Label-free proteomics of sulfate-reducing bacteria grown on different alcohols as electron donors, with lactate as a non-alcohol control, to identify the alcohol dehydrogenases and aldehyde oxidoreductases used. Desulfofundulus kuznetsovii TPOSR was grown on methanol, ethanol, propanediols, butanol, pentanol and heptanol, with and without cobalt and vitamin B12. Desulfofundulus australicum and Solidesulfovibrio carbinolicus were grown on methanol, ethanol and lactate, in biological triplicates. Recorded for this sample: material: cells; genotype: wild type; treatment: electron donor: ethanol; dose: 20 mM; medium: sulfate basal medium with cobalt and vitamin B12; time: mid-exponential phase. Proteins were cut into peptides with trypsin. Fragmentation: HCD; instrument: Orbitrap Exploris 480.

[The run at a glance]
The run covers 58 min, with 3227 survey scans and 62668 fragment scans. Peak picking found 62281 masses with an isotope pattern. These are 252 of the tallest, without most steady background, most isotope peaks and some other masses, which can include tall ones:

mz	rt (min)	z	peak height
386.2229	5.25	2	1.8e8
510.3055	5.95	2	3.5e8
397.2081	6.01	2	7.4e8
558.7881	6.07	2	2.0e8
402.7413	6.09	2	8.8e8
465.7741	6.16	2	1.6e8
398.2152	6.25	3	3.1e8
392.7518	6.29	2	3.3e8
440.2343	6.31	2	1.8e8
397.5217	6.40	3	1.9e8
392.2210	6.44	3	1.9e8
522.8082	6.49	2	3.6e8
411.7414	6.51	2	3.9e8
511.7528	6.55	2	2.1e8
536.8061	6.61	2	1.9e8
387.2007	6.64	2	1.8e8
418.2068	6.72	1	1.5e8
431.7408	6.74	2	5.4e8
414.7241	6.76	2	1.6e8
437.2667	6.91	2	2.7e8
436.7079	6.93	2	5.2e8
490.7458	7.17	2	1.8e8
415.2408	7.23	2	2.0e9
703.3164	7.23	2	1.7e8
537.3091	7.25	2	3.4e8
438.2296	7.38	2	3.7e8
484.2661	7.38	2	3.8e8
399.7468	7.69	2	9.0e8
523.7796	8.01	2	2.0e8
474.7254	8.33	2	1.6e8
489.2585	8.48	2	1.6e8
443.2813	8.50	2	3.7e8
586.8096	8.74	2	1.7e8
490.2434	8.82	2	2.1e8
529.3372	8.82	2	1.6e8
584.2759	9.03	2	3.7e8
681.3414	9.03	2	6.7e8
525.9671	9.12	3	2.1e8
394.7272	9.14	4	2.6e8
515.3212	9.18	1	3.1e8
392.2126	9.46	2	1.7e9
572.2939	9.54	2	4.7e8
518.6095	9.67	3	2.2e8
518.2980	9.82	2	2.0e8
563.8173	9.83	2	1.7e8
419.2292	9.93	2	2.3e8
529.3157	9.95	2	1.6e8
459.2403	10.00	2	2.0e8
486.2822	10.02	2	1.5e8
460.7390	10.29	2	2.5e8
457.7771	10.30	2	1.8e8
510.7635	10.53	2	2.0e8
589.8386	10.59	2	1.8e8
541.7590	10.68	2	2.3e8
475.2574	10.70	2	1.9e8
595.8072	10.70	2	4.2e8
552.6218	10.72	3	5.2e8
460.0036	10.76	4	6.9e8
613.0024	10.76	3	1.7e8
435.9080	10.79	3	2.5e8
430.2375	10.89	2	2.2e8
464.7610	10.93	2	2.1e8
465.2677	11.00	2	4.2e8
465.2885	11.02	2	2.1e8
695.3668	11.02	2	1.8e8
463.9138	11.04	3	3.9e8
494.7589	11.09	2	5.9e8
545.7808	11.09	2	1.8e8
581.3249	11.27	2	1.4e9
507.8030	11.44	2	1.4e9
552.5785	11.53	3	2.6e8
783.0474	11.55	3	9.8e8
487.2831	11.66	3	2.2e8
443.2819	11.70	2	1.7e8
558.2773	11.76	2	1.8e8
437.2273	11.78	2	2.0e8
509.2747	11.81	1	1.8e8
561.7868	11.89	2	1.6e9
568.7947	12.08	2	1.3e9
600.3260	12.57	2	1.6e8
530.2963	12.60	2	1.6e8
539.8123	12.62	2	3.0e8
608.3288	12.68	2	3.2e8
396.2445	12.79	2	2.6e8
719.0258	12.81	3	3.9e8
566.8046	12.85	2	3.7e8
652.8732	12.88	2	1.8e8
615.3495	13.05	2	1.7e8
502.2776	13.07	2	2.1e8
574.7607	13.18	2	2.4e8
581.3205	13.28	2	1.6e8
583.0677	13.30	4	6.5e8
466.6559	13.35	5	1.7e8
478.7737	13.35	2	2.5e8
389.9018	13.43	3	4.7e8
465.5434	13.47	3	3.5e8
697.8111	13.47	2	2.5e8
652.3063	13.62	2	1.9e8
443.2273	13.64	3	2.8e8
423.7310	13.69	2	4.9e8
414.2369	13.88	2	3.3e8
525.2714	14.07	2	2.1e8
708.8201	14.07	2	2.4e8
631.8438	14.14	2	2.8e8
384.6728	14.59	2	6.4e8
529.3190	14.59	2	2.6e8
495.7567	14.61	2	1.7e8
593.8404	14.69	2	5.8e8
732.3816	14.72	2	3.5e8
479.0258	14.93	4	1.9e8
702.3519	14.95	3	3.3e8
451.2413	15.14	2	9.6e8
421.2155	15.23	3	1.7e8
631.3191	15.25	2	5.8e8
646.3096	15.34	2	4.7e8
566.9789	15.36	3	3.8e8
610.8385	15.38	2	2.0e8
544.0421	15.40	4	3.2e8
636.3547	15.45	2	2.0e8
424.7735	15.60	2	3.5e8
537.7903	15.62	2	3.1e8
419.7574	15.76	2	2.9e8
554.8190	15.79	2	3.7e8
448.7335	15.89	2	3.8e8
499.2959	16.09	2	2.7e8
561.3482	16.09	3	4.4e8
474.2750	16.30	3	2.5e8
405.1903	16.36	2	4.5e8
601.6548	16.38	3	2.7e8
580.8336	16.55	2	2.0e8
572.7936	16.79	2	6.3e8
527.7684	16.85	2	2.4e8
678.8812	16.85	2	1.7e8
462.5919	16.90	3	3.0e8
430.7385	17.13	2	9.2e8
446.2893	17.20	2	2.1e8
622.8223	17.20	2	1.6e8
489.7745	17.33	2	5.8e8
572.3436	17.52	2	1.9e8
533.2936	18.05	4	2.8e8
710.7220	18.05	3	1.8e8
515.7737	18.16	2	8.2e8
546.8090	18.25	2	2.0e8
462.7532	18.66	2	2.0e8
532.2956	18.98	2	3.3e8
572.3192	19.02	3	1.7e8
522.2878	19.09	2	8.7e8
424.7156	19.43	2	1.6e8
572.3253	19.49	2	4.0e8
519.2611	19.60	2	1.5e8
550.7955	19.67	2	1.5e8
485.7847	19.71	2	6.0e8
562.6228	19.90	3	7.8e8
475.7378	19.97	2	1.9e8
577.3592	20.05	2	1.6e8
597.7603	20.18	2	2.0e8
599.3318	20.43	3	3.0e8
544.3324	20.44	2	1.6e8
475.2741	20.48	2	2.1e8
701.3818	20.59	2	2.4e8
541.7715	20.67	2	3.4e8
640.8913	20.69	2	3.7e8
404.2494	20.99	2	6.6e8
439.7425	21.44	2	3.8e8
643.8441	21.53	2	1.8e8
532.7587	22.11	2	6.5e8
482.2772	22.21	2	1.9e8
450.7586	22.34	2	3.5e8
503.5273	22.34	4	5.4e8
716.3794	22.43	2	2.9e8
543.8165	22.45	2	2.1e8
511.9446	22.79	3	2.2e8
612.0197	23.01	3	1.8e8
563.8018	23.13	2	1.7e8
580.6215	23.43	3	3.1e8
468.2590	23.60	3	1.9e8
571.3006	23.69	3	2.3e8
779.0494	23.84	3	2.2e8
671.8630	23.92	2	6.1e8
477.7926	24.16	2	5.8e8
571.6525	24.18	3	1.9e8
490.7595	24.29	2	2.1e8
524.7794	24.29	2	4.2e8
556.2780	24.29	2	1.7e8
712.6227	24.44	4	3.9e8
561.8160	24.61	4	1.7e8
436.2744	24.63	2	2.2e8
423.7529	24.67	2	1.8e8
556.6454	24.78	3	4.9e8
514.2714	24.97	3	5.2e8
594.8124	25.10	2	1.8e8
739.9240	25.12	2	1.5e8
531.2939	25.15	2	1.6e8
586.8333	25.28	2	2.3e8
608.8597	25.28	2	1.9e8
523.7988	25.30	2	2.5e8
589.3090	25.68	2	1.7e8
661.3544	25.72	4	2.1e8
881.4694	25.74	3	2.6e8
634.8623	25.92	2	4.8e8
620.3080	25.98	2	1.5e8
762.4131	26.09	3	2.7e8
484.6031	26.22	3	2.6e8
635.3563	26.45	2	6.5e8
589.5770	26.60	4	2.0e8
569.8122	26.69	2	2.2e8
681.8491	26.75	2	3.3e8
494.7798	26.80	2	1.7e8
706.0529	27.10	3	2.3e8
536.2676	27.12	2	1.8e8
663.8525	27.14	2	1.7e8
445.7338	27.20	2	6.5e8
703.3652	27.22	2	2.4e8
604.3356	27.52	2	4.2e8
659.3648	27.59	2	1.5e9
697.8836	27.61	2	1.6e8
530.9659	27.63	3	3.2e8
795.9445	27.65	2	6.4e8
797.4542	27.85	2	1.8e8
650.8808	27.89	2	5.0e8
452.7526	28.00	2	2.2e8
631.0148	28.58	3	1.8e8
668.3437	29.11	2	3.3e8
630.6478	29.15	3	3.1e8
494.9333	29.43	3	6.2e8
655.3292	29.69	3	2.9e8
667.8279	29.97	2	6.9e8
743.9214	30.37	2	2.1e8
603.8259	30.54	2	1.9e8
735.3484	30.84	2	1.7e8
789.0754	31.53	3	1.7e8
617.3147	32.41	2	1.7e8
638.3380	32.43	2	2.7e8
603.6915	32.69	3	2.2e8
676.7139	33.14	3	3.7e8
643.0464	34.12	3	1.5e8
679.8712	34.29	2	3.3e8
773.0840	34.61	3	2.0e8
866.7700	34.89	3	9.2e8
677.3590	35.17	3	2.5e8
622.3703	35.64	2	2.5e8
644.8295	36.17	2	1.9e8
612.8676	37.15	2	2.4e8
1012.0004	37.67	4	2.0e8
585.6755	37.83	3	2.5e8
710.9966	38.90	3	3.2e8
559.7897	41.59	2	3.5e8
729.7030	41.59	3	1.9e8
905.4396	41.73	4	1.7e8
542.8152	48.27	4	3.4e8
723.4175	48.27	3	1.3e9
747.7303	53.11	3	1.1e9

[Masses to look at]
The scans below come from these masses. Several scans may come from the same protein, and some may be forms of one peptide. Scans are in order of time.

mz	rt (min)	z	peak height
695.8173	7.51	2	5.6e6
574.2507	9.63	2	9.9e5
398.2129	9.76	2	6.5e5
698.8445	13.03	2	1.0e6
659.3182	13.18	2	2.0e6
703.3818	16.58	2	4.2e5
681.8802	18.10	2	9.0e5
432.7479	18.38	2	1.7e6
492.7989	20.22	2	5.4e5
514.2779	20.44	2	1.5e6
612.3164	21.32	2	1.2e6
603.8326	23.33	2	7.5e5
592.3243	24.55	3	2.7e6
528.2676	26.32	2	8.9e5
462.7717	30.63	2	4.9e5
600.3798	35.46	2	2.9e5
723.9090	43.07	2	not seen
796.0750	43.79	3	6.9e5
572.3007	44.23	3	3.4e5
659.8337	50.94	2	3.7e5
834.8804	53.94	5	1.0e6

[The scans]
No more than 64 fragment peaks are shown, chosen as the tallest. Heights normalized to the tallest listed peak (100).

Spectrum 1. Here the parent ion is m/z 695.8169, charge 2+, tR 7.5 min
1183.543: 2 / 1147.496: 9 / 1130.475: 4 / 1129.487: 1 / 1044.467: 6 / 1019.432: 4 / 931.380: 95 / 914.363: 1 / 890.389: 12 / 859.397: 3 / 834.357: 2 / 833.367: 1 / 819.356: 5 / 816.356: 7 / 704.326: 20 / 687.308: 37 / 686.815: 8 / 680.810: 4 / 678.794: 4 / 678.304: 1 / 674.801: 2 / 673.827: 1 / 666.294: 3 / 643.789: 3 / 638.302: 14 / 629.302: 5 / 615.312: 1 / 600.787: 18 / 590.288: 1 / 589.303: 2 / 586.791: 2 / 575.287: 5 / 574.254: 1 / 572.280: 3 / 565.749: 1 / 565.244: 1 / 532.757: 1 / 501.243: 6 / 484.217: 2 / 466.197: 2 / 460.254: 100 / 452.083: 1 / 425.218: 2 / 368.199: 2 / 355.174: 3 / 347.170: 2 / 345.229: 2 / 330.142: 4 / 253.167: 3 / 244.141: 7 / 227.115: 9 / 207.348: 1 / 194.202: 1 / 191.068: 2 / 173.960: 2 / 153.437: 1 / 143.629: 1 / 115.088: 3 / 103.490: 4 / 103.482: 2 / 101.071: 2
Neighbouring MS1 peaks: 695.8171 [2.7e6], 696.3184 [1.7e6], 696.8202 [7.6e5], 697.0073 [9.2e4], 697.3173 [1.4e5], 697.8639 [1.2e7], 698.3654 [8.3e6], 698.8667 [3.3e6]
Peak labels: [(191.068, "y2 +GD"), (347.170, "y3 +R"), (460.254, "y4 +L"), (575.287, "y5 +D"), (704.326, "y6 +E"), (819.356, "y7 +D"), (890.389, "y8 +A"), (1019.432, "y9 +E"), (1147.496, "y10 +Q"), (574.254, "y10 2+"), (244.141, "b2 +SR"), (501.243, "b4 +QE"), (572.280, "b5 +A"), (687.308, "b6 +D"), (816.356, "b7 +E"), (931.380, "b8 +D"), (466.197, "b8 2+"), (1044.467, "b9 +L"), (600.787, "b10 2+ +R"), (629.302, "b11 2+ +G"), (330.142, "y3-NH3"), (1129.487, "y10-H2O"), (1130.475, "y10-NH3"), (565.244, "y10-H2O 2+"), (643.789, "y11-NH3 2+"), (227.115, "b2-NH3"), (355.174, "b3-NH3"), (484.217, "b4-NH3"), (914.363, "b8-NH3"), (1183.543, "b10-NH3"), (686.815, "p-H2O 2+"), (101.071, "imm(Q)"), (565.749, "y10-H2O 2+ 13C")]
Best hit: SRQEADEDLRGD [0.99]

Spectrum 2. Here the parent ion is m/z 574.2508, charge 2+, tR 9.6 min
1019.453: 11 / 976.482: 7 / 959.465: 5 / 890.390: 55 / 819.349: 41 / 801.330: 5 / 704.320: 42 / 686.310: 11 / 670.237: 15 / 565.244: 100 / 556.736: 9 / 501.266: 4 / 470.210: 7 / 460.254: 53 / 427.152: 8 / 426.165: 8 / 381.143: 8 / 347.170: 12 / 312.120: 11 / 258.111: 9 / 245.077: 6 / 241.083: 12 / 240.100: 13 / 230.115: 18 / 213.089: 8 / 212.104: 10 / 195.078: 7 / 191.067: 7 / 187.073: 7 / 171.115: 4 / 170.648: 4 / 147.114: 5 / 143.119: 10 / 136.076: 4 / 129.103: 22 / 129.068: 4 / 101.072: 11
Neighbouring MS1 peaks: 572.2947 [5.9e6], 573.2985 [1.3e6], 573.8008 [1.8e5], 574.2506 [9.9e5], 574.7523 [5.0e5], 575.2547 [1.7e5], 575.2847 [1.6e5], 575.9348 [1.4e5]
Compared with scan 1, this peptide measures about 243.13 Da lighter. The peaks in common include scan 1's y2, y3, y4, y6, y7 and y8. Shifted by that mass: that scan's b4 to 258.111 (b2 here), b9 to 801.330 (b7 here).
Peak labels: [(191.067, "y2 +GD"), (347.170, "y3 +R"), (460.254, "y4 +L"), (704.320, "y6 +ED"), (819.349, "y7 +D"), (890.390, "y8 +A"), (258.111, "b2 +QE"), (801.330, "b7"), (686.310, "y6-H2O"), (240.100, "b2-H2O"), (241.083, "b2-NH3"), (312.120, "b3-NH3"), (426.165, "b4-H2O"), (427.152, "b4-NH3"), (670.237, "b6-H2O"), (470.210, "b8-H2O 2+"), (101.072, "a1"), (230.115, "a2"), (565.244, "p-H2O 2+"), (187.073, "internal AD"), (245.077, "internal DE")]
Best hit: QEADEDLRGD [0.99]

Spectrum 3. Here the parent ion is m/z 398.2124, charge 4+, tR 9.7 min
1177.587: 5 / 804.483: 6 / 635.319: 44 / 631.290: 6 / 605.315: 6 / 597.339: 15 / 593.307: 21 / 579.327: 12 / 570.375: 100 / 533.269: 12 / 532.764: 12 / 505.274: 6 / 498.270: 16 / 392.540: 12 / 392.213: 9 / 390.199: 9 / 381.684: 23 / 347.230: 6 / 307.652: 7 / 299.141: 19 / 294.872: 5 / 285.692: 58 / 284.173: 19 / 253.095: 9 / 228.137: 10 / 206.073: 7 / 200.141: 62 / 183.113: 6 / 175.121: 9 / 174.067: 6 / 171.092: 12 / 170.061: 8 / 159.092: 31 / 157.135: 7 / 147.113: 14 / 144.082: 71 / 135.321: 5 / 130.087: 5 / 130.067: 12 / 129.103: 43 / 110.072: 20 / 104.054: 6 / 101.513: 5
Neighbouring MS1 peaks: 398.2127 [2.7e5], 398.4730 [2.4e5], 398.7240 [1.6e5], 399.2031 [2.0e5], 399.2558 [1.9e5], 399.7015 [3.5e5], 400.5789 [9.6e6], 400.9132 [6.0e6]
Peak labels: no ion series assigned
Best hit: none found

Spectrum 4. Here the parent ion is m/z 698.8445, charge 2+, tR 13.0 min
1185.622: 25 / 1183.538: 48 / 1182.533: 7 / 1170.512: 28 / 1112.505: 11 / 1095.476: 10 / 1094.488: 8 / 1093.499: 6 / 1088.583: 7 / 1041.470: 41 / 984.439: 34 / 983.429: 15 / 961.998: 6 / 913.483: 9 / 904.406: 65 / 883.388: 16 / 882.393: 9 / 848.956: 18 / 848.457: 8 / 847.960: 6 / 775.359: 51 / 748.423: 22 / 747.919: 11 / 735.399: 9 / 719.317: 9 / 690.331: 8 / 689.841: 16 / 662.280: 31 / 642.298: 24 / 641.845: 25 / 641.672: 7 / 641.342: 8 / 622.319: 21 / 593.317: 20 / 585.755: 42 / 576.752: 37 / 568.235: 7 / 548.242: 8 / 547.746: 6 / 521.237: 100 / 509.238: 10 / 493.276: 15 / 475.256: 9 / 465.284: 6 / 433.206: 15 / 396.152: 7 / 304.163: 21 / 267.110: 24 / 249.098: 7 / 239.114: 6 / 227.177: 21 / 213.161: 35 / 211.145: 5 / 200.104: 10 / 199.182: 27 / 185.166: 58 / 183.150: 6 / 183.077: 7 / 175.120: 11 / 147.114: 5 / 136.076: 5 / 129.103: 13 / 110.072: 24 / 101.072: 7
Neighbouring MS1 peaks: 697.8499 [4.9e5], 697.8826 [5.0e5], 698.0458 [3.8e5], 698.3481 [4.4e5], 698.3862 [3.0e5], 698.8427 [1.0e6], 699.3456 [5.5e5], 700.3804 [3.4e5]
Peak labels: [(175.120, "y1 +R"), (304.163, "y2 +E"), (433.206, "y3 +E"), (662.280, "y5 +ND"), (775.359, "y6 +I"), (904.406, "y7 +E"), (1041.470, "y8 +H"), (521.237, "y8 2+"), (1170.512, "y9 +E"), (585.755, "y9 2+"), (642.298, "y10 2+ +L"), (227.177, "b2 +LL"), (493.276, "b4 +EH"), (622.319, "b5 +E"), (735.399, "b6 +I"), (1093.499, "b9 +NDE"), (576.752, "y9-H2O 2+"), (199.182, "a2"), (465.284, "a4"), (689.841, "p-H2O 2+"), (690.331, "p-NH3 2+"), (239.114, "internal EH-CO"), (249.098, "internal EH-H2O"), (267.110, "internal EH"), (396.152, "internal EHE"), (509.238, "internal LEHE"), (110.072, "imm(H)")]
Best hit: LLEHEINDEER [0.99]

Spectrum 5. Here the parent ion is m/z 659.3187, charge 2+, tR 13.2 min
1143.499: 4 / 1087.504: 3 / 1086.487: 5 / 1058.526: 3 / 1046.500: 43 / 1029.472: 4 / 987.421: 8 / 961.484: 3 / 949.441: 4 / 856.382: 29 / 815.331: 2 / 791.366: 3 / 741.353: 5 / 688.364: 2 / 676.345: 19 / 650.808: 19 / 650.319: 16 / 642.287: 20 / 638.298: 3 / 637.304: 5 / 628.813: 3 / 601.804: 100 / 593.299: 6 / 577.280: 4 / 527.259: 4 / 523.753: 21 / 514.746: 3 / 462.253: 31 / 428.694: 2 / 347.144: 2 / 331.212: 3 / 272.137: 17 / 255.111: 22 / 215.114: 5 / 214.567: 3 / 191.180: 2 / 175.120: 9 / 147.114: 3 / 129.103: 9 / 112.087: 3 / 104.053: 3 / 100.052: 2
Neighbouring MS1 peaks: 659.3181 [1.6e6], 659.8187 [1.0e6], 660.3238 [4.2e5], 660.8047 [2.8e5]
Peak labels: [(175.120, "y1 +R"), (331.212, "y3 +VG"), (462.253, "y4 +M"), (577.280, "y5 +D"), (676.345, "y6 +V"), (791.366, "y7 +D"), (949.441, "y9 +GT"), (1046.500, "y10 +P"), (523.753, "y10 2+"), (601.804, "y11 2+ +R"), (272.137, "b2 +DR"), (527.259, "b5 +PGT"), (642.287, "b6 +D"), (741.353, "b7 +V"), (856.382, "b8 +D"), (428.694, "b8 2+"), (987.421, "b9 +M"), (1086.487, "b10 +V"), (1143.499, "b11 +G"), (215.114, "y2-NH3"), (1029.472, "y10-NH3"), (514.746, "y10-H2O 2+"), (593.299, "y11-NH3 2+"), (255.111, "b2-NH3"), (650.319, "p-H2O 2+"), (650.808, "p-NH3 2+"), (104.053, "imm(M)"), (112.087, "imm(R-NH3)")]
Best hit: DRPGTDVDMVGR [0.99]

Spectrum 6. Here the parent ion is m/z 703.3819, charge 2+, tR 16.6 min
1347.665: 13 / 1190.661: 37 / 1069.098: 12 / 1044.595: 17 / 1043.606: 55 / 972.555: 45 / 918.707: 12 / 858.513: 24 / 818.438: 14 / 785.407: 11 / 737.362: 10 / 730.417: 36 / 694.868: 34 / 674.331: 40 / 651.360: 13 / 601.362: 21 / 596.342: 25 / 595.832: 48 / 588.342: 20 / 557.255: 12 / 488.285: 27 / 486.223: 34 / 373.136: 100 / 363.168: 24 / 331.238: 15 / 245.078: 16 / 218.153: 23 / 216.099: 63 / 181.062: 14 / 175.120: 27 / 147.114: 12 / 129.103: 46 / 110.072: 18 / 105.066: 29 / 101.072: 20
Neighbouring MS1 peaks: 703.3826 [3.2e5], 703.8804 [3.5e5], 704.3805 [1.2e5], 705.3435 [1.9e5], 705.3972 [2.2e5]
Peak labels: [(175.120, "y1 +R"), (488.285, "y4 +ALE"), (601.362, "y5 +I"), (730.417, "y6 +E"), (858.513, "y7 +K"), (972.555, "y8 +N"), (1190.661, "y10 +FA"), (595.832, "y10 2+"), (216.099, "b2 +SQ"), (363.168, "b3 +F"), (694.868, "p-NH3 2+"), (101.072, "imm(Q)")]
Best hit: SQFANKEIALER [0.99]

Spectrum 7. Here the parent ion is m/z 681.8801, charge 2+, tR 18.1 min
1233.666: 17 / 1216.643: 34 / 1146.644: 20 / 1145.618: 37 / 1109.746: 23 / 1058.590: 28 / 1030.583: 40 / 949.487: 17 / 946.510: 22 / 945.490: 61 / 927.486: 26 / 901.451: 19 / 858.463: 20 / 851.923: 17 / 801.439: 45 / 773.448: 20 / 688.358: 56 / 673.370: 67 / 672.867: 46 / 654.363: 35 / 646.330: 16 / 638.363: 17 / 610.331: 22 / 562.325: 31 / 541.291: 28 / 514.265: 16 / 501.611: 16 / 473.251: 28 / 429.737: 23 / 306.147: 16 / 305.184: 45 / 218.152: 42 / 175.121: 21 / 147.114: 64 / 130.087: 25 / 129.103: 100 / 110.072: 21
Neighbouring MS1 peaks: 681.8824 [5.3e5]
Peak labels: [(147.114, "y1 +K"), (218.152, "y2 +A"), (305.184, "y3 +S"), (562.325, "y6 +GSL"), (541.291, "b5"), (688.358, "b6 +F"), (801.439, "b7 +I"), (858.463, "b8 +G"), (429.737, "b8 2+"), (945.490, "b9 +S"), (473.251, "b9 2+"), (1058.590, "b10 +L"), (1145.618, "b11 +S"), (1216.643, "b12 +A"), (129.103, "y1-H2O"), (130.087, "y1-NH3"), (927.486, "b9-H2O"), (773.448, "a7"), (1030.583, "a10"), (672.867, "p-H2O 2+"), (673.370, "p-NH3 2+")]
Best hit: RQNAAFIGSLSAK [0.99]

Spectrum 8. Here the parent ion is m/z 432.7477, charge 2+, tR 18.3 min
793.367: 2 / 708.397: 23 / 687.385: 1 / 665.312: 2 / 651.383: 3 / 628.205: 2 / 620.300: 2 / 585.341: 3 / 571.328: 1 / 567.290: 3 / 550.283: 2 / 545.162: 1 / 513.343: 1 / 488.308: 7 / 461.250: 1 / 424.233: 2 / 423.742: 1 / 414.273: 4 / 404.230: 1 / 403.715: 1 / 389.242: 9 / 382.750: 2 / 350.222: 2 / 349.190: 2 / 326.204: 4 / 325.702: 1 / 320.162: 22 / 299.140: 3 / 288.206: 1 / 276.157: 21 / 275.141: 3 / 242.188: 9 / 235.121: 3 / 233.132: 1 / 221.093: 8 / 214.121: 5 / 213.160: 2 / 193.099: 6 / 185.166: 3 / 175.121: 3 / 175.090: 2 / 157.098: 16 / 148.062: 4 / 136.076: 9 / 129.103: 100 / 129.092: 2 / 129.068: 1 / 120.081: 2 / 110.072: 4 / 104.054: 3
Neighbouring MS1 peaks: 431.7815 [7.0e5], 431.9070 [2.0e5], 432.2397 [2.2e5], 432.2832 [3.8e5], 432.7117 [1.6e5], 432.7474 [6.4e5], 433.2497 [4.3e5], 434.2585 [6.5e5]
Peak labels: [(148.062, "y1 +E"), (276.157, "y2 +K"), (389.242, "y3 +L"), (488.308, "y4 +V"), (651.383, "y5 +Y"), (708.397, "y6 +G"), (404.230, "y7 2+ +V"), (157.098, "b2 +GV"), (214.121, "b3 +G"), (571.328, "b6-H2O"), (129.103, "a2"), (423.742, "p-H2O 2+"), (424.233, "p-NH3 2+"), (185.166, "internal VL-CO"), (193.099, "internal GY-CO"), (213.160, "internal VL"), (221.093, "internal GY"), (242.188, "internal LK"), (320.162, "internal VGY"), (136.076, "imm(Y)")]
Best hit: GVGYVLKE [0.99]

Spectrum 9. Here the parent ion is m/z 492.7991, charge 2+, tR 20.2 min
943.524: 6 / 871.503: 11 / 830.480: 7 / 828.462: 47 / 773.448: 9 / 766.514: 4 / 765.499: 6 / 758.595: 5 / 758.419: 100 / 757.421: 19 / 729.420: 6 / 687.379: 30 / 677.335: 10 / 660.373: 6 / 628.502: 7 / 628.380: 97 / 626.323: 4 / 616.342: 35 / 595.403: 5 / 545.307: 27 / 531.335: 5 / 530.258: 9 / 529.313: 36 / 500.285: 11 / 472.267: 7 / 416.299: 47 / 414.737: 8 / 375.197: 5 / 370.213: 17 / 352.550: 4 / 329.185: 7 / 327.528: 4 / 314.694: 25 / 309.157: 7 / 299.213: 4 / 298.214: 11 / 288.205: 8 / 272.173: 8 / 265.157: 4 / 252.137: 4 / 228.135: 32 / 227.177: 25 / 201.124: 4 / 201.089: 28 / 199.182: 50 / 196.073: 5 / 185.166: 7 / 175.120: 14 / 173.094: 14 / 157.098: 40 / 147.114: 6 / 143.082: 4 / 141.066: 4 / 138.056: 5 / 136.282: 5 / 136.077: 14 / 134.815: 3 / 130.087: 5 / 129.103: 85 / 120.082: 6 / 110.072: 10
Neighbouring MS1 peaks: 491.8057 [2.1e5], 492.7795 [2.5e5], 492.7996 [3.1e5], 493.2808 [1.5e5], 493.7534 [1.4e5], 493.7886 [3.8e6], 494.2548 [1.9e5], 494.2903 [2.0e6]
Peak labels: [(175.120, "y1 +R"), (375.197, "y3 +AE"), (545.307, "y5 +GL"), (616.342, "y6 +A"), (687.379, "y7 +A"), (758.419, "y8 +A"), (871.503, "y9 +L"), (227.177, "b2 +LL"), (298.214, "b3 +A"), (199.182, "a2")]
Best hit: LLAAAGLAER [0.99]

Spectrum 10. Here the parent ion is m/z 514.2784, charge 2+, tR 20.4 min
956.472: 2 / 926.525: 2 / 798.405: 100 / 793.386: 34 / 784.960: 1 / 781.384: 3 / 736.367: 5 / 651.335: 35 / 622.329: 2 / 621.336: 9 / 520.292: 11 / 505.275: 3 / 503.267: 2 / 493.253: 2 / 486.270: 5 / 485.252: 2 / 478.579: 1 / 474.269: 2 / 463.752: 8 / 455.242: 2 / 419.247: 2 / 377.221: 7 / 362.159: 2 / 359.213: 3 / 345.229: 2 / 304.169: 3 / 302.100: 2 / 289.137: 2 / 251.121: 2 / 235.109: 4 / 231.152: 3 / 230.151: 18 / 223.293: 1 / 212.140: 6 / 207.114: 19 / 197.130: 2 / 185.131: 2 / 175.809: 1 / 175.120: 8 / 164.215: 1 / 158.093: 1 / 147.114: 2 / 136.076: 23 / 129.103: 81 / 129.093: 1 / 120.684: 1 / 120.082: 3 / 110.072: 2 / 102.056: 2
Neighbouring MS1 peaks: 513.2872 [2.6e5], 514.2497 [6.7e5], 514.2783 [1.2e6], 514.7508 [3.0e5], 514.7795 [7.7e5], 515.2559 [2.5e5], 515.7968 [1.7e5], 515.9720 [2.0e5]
Peak labels: [(175.120, "y1 +R"), (419.247, "y3 +LM"), (520.292, "y4 +T"), (651.335, "y5 +M"), (798.405, "y6 +F"), (463.752, "y7 2+ +K"), (230.151, "b2 +TK"), (377.221, "b3 +F"), (158.093, "y1-NH3"), (289.137, "y2-NH3"), (503.267, "y4-NH3"), (781.384, "y6-NH3"), (455.242, "y7-NH3 2+"), (212.140, "b2-H2O"), (359.213, "b3-H2O"), (505.275, "p-H2O 2+"), (493.253, "internal FMTL"), (120.082, "imm(F)")]
Best hit: TKFMTLMR [0.99]
Likely also present: AYGDFEAVR, charge 2, m/z 514.25; its peaks: b2 235.109, y3 345.229, y4 474.269, y5 621.336, y6 736.367, y7 793.386

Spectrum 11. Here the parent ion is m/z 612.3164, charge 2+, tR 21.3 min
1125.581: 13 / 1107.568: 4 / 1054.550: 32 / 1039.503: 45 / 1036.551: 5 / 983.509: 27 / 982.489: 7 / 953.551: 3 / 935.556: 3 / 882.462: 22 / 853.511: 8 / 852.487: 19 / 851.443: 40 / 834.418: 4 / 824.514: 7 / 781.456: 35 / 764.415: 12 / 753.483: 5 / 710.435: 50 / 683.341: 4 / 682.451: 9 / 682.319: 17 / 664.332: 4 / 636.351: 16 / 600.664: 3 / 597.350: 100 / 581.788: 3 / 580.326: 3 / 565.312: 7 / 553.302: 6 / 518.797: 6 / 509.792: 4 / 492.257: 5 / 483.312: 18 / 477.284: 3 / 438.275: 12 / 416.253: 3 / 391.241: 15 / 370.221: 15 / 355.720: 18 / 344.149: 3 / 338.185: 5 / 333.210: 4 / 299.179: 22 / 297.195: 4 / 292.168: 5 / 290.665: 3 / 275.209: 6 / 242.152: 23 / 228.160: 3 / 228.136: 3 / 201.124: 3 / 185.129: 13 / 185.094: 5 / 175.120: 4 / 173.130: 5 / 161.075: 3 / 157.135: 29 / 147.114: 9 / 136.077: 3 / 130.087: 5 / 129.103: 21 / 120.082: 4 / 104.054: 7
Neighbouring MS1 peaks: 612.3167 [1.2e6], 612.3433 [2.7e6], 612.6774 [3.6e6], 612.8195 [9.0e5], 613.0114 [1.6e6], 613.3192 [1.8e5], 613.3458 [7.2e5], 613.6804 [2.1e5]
Peak labels: [(175.120, "y1 +R"), (338.185, "y2 +Y"), (565.312, "y4 +NI"), (636.351, "y5 +A"), (764.415, "y6 +Q"), (851.443, "y7 +S"), (982.489, "y8 +M"), (1039.503, "y9 +G"), (185.129, "b2 +AL"), (242.152, "b3 +G"), (834.418, "y7-NH3"), (157.135, "a2"), (104.054, "imm(M)"), (136.077, "imm(Y)")]
Best hit: ALGMSQANIYR [0.99]
Likely also present: RVNINIAATTVEDYKK, charge 3, m/z 612.34; its peaks: y1 147.114, y2 275.209, b3 370.221, y3 438.275, y4 553.302, b5 597.350, b6 710.435, y7 882.462, y8 983.509, y9 1054.550, y10 1125.581

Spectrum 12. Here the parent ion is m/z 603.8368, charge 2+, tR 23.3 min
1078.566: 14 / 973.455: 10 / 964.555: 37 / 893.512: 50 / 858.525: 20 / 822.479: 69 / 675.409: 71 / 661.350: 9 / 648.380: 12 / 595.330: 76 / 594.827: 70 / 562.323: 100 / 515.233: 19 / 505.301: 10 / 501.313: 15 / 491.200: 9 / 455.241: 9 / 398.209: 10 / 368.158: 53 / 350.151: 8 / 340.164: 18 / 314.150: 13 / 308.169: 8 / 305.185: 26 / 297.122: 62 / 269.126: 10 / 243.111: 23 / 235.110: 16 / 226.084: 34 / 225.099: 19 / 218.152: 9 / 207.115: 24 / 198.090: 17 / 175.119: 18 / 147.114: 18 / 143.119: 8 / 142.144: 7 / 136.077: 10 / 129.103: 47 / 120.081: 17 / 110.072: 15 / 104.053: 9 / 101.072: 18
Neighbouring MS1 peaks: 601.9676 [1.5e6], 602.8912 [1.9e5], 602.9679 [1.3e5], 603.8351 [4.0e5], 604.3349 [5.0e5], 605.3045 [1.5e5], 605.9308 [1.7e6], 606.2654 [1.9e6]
Against scan 7, this peptide measures about 156.09 Da lighter. Recurring here: that scan's y1, y2, y3 and y6.
Peak labels: [(147.114, "y1 +K"), (218.152, "y2 +A"), (305.185, "y3 +S"), (505.301, "y5 +SL"), (562.323, "y6 +G"), (675.409, "y7 +I"), (822.479, "y8 +F"), (893.512, "y9 +A"), (964.555, "y10 +A"), (243.111, "b2 +QN"), (314.150, "b3 +A"), (129.103, "y1-H2O"), (225.099, "b2-H2O"), (226.084, "b2-NH3"), (297.122, "b3-NH3"), (368.158, "b4-NH3"), (515.233, "b5-NH3"), (101.072, "a1"), (594.827, "p-H2O 2+"), (120.081, "imm(F)"), (595.330, "p-H2O 2+ 13C")]
Best hit: QNAAFIGSLSAK [0.90]

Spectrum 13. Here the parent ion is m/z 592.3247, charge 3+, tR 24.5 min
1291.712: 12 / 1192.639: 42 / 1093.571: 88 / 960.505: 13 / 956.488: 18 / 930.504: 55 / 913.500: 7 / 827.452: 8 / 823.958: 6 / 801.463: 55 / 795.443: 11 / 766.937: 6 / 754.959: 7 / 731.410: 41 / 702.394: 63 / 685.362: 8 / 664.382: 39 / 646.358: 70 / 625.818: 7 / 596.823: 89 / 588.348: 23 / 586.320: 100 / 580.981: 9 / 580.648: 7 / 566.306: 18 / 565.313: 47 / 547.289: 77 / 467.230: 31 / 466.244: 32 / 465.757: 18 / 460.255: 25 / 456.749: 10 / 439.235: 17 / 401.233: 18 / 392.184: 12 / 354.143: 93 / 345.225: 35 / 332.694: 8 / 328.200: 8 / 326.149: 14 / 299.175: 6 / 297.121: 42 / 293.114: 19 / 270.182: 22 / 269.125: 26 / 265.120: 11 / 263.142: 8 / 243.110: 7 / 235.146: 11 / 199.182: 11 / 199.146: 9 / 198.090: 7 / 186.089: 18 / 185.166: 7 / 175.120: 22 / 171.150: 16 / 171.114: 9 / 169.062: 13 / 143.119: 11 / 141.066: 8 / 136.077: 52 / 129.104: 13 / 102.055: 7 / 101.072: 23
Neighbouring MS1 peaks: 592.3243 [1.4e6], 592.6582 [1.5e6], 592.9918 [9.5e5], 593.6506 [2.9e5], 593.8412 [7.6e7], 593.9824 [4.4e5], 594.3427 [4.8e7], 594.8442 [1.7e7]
Peak labels: [(175.120, "y1 +R"), (345.225, "y3 +VA"), (460.255, "y4 +D"), (588.348, "y5 +K"), (702.394, "y6 +N"), (801.463, "y7 +V"), (401.233, "y7 2+"), (930.504, "y8 +E"), (465.757, "y8 2+"), (1093.571, "y9 +Y"), (547.289, "y9 2+"), (1192.639, "y10 +V"), (596.823, "y10 2+"), (1291.712, "y11 +V"), (646.358, "y11 2+"), (731.410, "y13 2+ +GL"), (766.937, "y14 2+ +A"), (795.443, "y15 2+ +G"), (823.958, "y16 2+ +G"), (186.089, "b2 +QG"), (243.110, "b3 +G"), (328.200, "y3-NH3"), (685.362, "y6-NH3"), (456.749, "y8-H2O 2+"), (169.062, "b2-NH3"), (297.121, "b4-NH3"), (354.143, "b5-NH3"), (466.244, "b6-H2O"), (467.230, "b6-NH3"), (565.313, "b7-H2O"), (664.382, "b8-H2O"), (827.452, "b9-H2O"), (956.488, "b10-H2O"), (101.072, "a1"), (586.320, "p-H2O 3+"), (143.119, "internal GL-CO"), (171.114, "internal GL"), (171.150, "internal VV-CO"), (199.146, "internal VV"), (235.146, "internal VY-CO"), (263.142, "internal VY"), (265.120, "internal YE-CO"), (270.182, "internal GLV"), (293.114, "internal YE"), (299.175, "internal GAGL"), (392.184, "internal VYE"), (102.055, "imm(E)"), (136.077, "imm(Y)")]
Best hit: QGGAGLVVYEVNKDVAR [0.99]

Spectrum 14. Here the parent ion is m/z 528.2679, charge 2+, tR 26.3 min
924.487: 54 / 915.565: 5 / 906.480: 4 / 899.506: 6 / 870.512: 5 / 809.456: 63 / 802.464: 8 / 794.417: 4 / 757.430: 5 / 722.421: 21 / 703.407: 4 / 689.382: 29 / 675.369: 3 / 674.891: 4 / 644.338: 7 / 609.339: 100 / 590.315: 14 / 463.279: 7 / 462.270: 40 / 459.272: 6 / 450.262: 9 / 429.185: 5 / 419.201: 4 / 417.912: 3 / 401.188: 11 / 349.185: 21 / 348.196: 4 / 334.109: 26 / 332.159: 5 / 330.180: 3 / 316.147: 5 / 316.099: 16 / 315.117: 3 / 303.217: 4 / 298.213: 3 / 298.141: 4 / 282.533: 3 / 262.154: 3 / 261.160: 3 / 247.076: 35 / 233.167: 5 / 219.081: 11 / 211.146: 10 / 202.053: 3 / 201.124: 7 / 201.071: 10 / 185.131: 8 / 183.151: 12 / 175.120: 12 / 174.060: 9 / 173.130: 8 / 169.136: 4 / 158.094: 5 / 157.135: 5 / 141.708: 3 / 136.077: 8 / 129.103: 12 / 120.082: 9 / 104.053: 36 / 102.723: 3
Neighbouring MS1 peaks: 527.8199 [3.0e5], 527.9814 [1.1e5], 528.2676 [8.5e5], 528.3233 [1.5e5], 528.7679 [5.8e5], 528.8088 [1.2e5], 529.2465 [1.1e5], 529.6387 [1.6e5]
Peak labels: [(175.120, "y1 +R"), (262.154, "y2 +S"), (349.185, "y3 +S"), (462.270, "y4 +I"), (609.339, "y5 +F"), (722.421, "y6 +L"), (809.456, "y7 +S"), (924.487, "y8 +D"), (247.076, "b2 +MD"), (334.109, "b3 +S"), (158.094, "y1-NH3"), (332.159, "y3-NH3"), (906.480, "y8-H2O"), (316.099, "b3-H2O"), (429.185, "b4-H2O"), (219.081, "a2"), (173.130, "internal SL-CO"), (201.124, "internal SL"), (233.167, "internal LF-CO"), (261.160, "internal LF"), (330.180, "internal SLF-H2O"), (348.196, "internal SLF"), (104.053, "imm(M)"), (120.082, "imm(F)")]
Best hit: MDSLFISSR [0.99]
Likely also present: GVPLVMINGR, charge 2, m/z 528.31; its peaks: y4 459.272, y5 590.315, y6 689.382, y7 802.464

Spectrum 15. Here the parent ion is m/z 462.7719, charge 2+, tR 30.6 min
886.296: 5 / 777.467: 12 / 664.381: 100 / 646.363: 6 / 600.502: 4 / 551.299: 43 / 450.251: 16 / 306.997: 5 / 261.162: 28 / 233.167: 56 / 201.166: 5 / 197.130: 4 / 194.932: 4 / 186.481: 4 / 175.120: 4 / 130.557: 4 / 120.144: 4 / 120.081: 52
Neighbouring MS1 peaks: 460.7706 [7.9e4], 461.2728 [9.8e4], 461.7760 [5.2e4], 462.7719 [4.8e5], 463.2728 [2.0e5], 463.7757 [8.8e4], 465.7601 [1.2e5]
Peak labels: [(175.120, "y1 +R"), (450.251, "y4 +AGF"), (551.299, "y5 +T"), (664.381, "y6 +L"), (777.467, "y7 +L"), (261.162, "b2 +FL"), (233.167, "a2"), (120.081, "imm(F)")]
Best hit: FLLTAGFR [0.99]

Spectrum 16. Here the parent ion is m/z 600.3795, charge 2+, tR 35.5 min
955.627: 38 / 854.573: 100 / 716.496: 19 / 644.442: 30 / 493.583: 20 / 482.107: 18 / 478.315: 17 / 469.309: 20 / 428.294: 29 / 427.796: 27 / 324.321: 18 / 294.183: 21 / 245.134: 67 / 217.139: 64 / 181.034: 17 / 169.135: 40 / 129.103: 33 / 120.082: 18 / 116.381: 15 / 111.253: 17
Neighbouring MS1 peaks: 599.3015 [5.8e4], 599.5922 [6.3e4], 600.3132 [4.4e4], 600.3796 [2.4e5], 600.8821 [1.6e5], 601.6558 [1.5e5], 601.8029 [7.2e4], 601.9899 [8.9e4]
Peak labels: [(644.442, "y6"), (854.573, "y8 +PI"), (427.796, "y8 2+"), (955.627, "y9 +T"), (478.315, "y9 2+"), (245.134, "b2 +IM"), (129.103, "y1-H2O"), (469.309, "y9-H2O 2+"), (217.139, "a2"), (428.294, "y8 2+ 13C")]
Best hit: IMTPIIILSAK [0.90]

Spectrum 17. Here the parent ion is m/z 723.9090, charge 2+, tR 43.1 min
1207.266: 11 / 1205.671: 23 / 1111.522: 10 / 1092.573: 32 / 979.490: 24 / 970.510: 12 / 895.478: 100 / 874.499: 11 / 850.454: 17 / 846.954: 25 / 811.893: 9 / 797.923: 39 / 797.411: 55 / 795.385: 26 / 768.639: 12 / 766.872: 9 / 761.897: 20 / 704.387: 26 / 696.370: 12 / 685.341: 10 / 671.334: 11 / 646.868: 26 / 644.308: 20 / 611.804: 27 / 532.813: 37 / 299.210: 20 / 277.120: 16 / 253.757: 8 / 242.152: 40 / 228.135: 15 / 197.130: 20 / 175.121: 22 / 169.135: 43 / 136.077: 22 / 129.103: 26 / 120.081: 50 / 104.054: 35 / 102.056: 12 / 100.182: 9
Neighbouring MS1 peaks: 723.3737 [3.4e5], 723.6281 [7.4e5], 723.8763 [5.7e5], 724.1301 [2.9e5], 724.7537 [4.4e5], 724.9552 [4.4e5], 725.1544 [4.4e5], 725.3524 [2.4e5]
Peak labels: [(175.121, "y1 +R"), (850.454, "y7"), (979.490, "y8 +E"), (1092.573, "y9 +L"), (1205.671, "y10 +I"), (242.152, "b2 +LQ"), (102.056, "imm(E)"), (120.081, "imm(F)")]
Best hit: LQILETAENLFR [0.90]

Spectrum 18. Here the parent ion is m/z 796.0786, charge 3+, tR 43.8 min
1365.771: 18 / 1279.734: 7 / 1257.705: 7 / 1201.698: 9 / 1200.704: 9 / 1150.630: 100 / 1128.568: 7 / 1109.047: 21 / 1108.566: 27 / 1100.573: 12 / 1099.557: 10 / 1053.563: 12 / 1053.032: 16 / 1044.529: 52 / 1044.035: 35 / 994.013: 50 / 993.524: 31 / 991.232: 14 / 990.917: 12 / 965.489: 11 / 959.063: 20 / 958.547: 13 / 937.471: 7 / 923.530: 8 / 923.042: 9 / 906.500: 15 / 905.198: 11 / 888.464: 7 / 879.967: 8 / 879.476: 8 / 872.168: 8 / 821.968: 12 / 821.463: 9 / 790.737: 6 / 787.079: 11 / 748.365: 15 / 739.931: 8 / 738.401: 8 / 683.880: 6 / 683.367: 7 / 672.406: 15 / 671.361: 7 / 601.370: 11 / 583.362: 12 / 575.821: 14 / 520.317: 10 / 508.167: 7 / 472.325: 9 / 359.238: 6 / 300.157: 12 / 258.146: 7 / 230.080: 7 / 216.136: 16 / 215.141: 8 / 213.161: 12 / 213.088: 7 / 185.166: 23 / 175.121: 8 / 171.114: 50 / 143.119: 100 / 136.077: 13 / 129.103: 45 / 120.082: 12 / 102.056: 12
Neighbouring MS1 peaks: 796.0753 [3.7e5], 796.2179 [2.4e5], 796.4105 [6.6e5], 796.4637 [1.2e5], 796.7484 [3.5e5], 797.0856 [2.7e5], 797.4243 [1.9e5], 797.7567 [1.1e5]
Peak labels: [(175.121, "y1 +R"), (359.238, "y3 +LA"), (472.325, "y4 +L"), (601.370, "y5 +E"), (672.406, "y6 +A"), (906.500, "y8 +SF"), (1053.563, "y9 +F"), (1150.630, "y10 +P"), (575.821, "y10 2+"), (1365.771, "y12 +SK"), (683.367, "y12 2+"), (739.931, "y13 2+ +L"), (821.463, "y14 2+ +Y"), (993.524, "y18 2+"), (1044.035, "y19 2+ +T"), (1108.566, "y20 2+ +E"), (171.114, "b2 +GL"), (300.157, "b3 +E"), (583.362, "y5-H2O"), (1099.557, "y20-H2O 2+"), (143.119, "a2"), (216.136, "internal SK"), (230.080, "internal GGD"), (102.056, "imm(E)"), (120.082, "imm(F)"), (136.077, "imm(Y)"), (821.968, "y14 2+ 13C"), (1044.529, "y19 2+ 13C")]
Best hit: GLETGGDDYLSKPFSFAELLAR [0.90]

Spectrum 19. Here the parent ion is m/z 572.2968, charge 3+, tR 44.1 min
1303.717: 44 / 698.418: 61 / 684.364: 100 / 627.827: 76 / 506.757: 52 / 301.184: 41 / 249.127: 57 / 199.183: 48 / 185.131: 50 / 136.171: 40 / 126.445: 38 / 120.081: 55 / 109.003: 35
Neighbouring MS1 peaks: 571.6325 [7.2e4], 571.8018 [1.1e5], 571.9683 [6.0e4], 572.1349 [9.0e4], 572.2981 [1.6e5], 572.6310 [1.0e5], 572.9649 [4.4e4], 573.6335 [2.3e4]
Peak labels: [(301.184, "y3 +PGK"), (506.757, "y8 2+"), (627.827, "y10 2+ +LE"), (684.364, "y11 2+ +L"), (249.127, "a2"), (120.081, "imm(F)")]
Best hit: EFALLEYFMRNPGK [0.90]

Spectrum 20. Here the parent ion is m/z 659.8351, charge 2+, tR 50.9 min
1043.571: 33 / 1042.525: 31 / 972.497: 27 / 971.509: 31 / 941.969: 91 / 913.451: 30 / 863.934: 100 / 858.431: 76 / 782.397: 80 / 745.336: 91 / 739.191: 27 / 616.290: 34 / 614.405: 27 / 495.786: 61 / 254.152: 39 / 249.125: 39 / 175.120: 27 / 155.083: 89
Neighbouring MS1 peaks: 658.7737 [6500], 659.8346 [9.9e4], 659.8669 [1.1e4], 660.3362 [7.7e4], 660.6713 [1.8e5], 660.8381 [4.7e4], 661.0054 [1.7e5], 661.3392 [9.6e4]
Peak labels: [(175.120, "y1 +R"), (616.290, "y4 +YFM"), (745.336, "y5 +E"), (858.431, "y6 +L"), (971.509, "y7 +L"), (1042.525, "y8 +A"), (249.125, "a2")]
Best hit: EFALLEYFMR [0.99]

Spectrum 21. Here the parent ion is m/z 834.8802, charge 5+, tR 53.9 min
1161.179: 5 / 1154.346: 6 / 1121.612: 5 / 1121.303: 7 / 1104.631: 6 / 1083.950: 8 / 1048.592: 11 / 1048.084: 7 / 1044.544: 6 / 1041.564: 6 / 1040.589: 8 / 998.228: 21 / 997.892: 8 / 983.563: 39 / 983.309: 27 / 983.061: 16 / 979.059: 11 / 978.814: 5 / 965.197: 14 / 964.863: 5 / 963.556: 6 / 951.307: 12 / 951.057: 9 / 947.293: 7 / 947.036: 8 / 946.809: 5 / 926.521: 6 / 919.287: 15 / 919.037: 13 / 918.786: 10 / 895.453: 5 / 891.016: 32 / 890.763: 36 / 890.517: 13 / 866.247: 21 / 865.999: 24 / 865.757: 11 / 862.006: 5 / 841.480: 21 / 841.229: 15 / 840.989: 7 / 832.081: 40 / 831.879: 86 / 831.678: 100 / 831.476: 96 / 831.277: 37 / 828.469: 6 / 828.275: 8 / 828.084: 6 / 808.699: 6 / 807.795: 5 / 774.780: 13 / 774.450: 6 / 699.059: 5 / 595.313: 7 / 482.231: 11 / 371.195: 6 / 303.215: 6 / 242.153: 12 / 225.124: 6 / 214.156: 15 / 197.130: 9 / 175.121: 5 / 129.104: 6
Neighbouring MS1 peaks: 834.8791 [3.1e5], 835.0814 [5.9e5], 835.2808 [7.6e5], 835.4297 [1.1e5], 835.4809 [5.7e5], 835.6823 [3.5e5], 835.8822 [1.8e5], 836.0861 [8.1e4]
Peak labels: no ion series assigned
Best hit: no peptide assigned

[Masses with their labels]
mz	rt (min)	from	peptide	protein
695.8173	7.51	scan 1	SRQEADEDLRGD	dksA
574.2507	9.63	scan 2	QEADEDLRGD	dksA
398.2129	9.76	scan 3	not assigned	-
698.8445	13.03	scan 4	LLEHEINDEER	TetR/AcrR family transcriptional regulator (A0A4P6HNJ2)
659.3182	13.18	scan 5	DRPGTDVDMVGR	CoA-binding protein (A0A4P6HKB0)
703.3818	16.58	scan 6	SQFANKEIALER	Aminoacyl-tRNA hydrolase (A0A4P6HXB4)
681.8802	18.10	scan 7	RQNAAFIGSLSAK	M23 family peptidase (A0A4P6HLM7)
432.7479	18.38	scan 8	GVGYVLKE	DNA-binding response regulator (A0A4P6HQY4)
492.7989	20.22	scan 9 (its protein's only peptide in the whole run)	LLAAAGLAER	rRNA methyltransferase (A0A4P6HR99) (rests on one peptide)
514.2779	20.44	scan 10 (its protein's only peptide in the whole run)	TKFMTLMR	Uncharacterized protein (A0A4V0YRA9) (rests on one peptide)
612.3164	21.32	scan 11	ALGMSQANIYR	TetR/AcrR family transcriptional regulator (A0A4P6HNJ2)
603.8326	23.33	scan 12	QNAAFIGSLSAK	M23 family peptidase (A0A4P6HLM7)
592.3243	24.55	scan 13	QGGAGLVVYEVNKDVAR	M23 family peptidase (A0A4P6HLM7)
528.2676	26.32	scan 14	MDSLFISSR	Aminoacyl-tRNA hydrolase (A0A4P6HXB4)
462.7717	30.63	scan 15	FLLTAGFR	CoA-binding protein (A0A4P6HKB0)
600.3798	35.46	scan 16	IMTPIIILSAK	DNA-binding response regulator (A0A4P6HQY4)
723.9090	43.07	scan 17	LQILETAENLFR	TetR/AcrR family transcriptional regulator (A0A4P6HNJ2)
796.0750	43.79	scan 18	GLETGGDDYLSKPFSFAELLAR	DNA-binding response regulator (A0A4P6HQY4)
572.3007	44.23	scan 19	EFALLEYFMRNPGK	DNA-binding response regulator (A0A4P6HQY4)
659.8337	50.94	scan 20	EFALLEYFMR	DNA-binding response regulator (A0A4P6HQY4)
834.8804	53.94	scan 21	not assigned	-

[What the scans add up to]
- Scans 1 and 2: 2 peptides of RNA polymerase-binding transcription factor DksA (dksA, A0A4P6HS17, Solidesulfovibrio carbinolicus). These scans cover residues 109-120 of its 120 residues.
- Scans 4, 11 and 17: 3 peptides of TetR/AcrR family transcriptional regulator (C3Y92_16860, A0A4P6HNJ2, Solidesulfovibrio carbinolicus). These scans cover residues 16-27, 42-52 and 174-184 of its 211 residues.
- Scans 5 and 15: 2 peptides of CoA-binding protein (C3Y92_10280, A0A4P6HKB0, Solidesulfovibrio carbinolicus). These scans cover residues 25-44 of its 137 residues.
- Scans 6 and 14: 2 peptides of Aminoacyl-tRNA hydrolase (C3Y92_00990, A0A4P6HXB4, Solidesulfovibrio carbinolicus). These scans cover residues 1-9 and 82-93 of its 140 residues.
- Scans 7, 12 and 13: 3 peptides of M23 family peptidase (C3Y92_12960, A0A4P6HLM7, Solidesulfovibrio carbinolicus). These scans cover residues 165-181 and 285-297 of its 458 residues.
- Scans 8, 16, 18, 19 and 20: 5 peptides of DNA-binding response regulator (C3Y92_19765, A0A4P6HQY4, Solidesulfovibrio carbinolicus). These scans cover residues 71-81, 90-111, 155-168 and 216-223 of its 223 residues.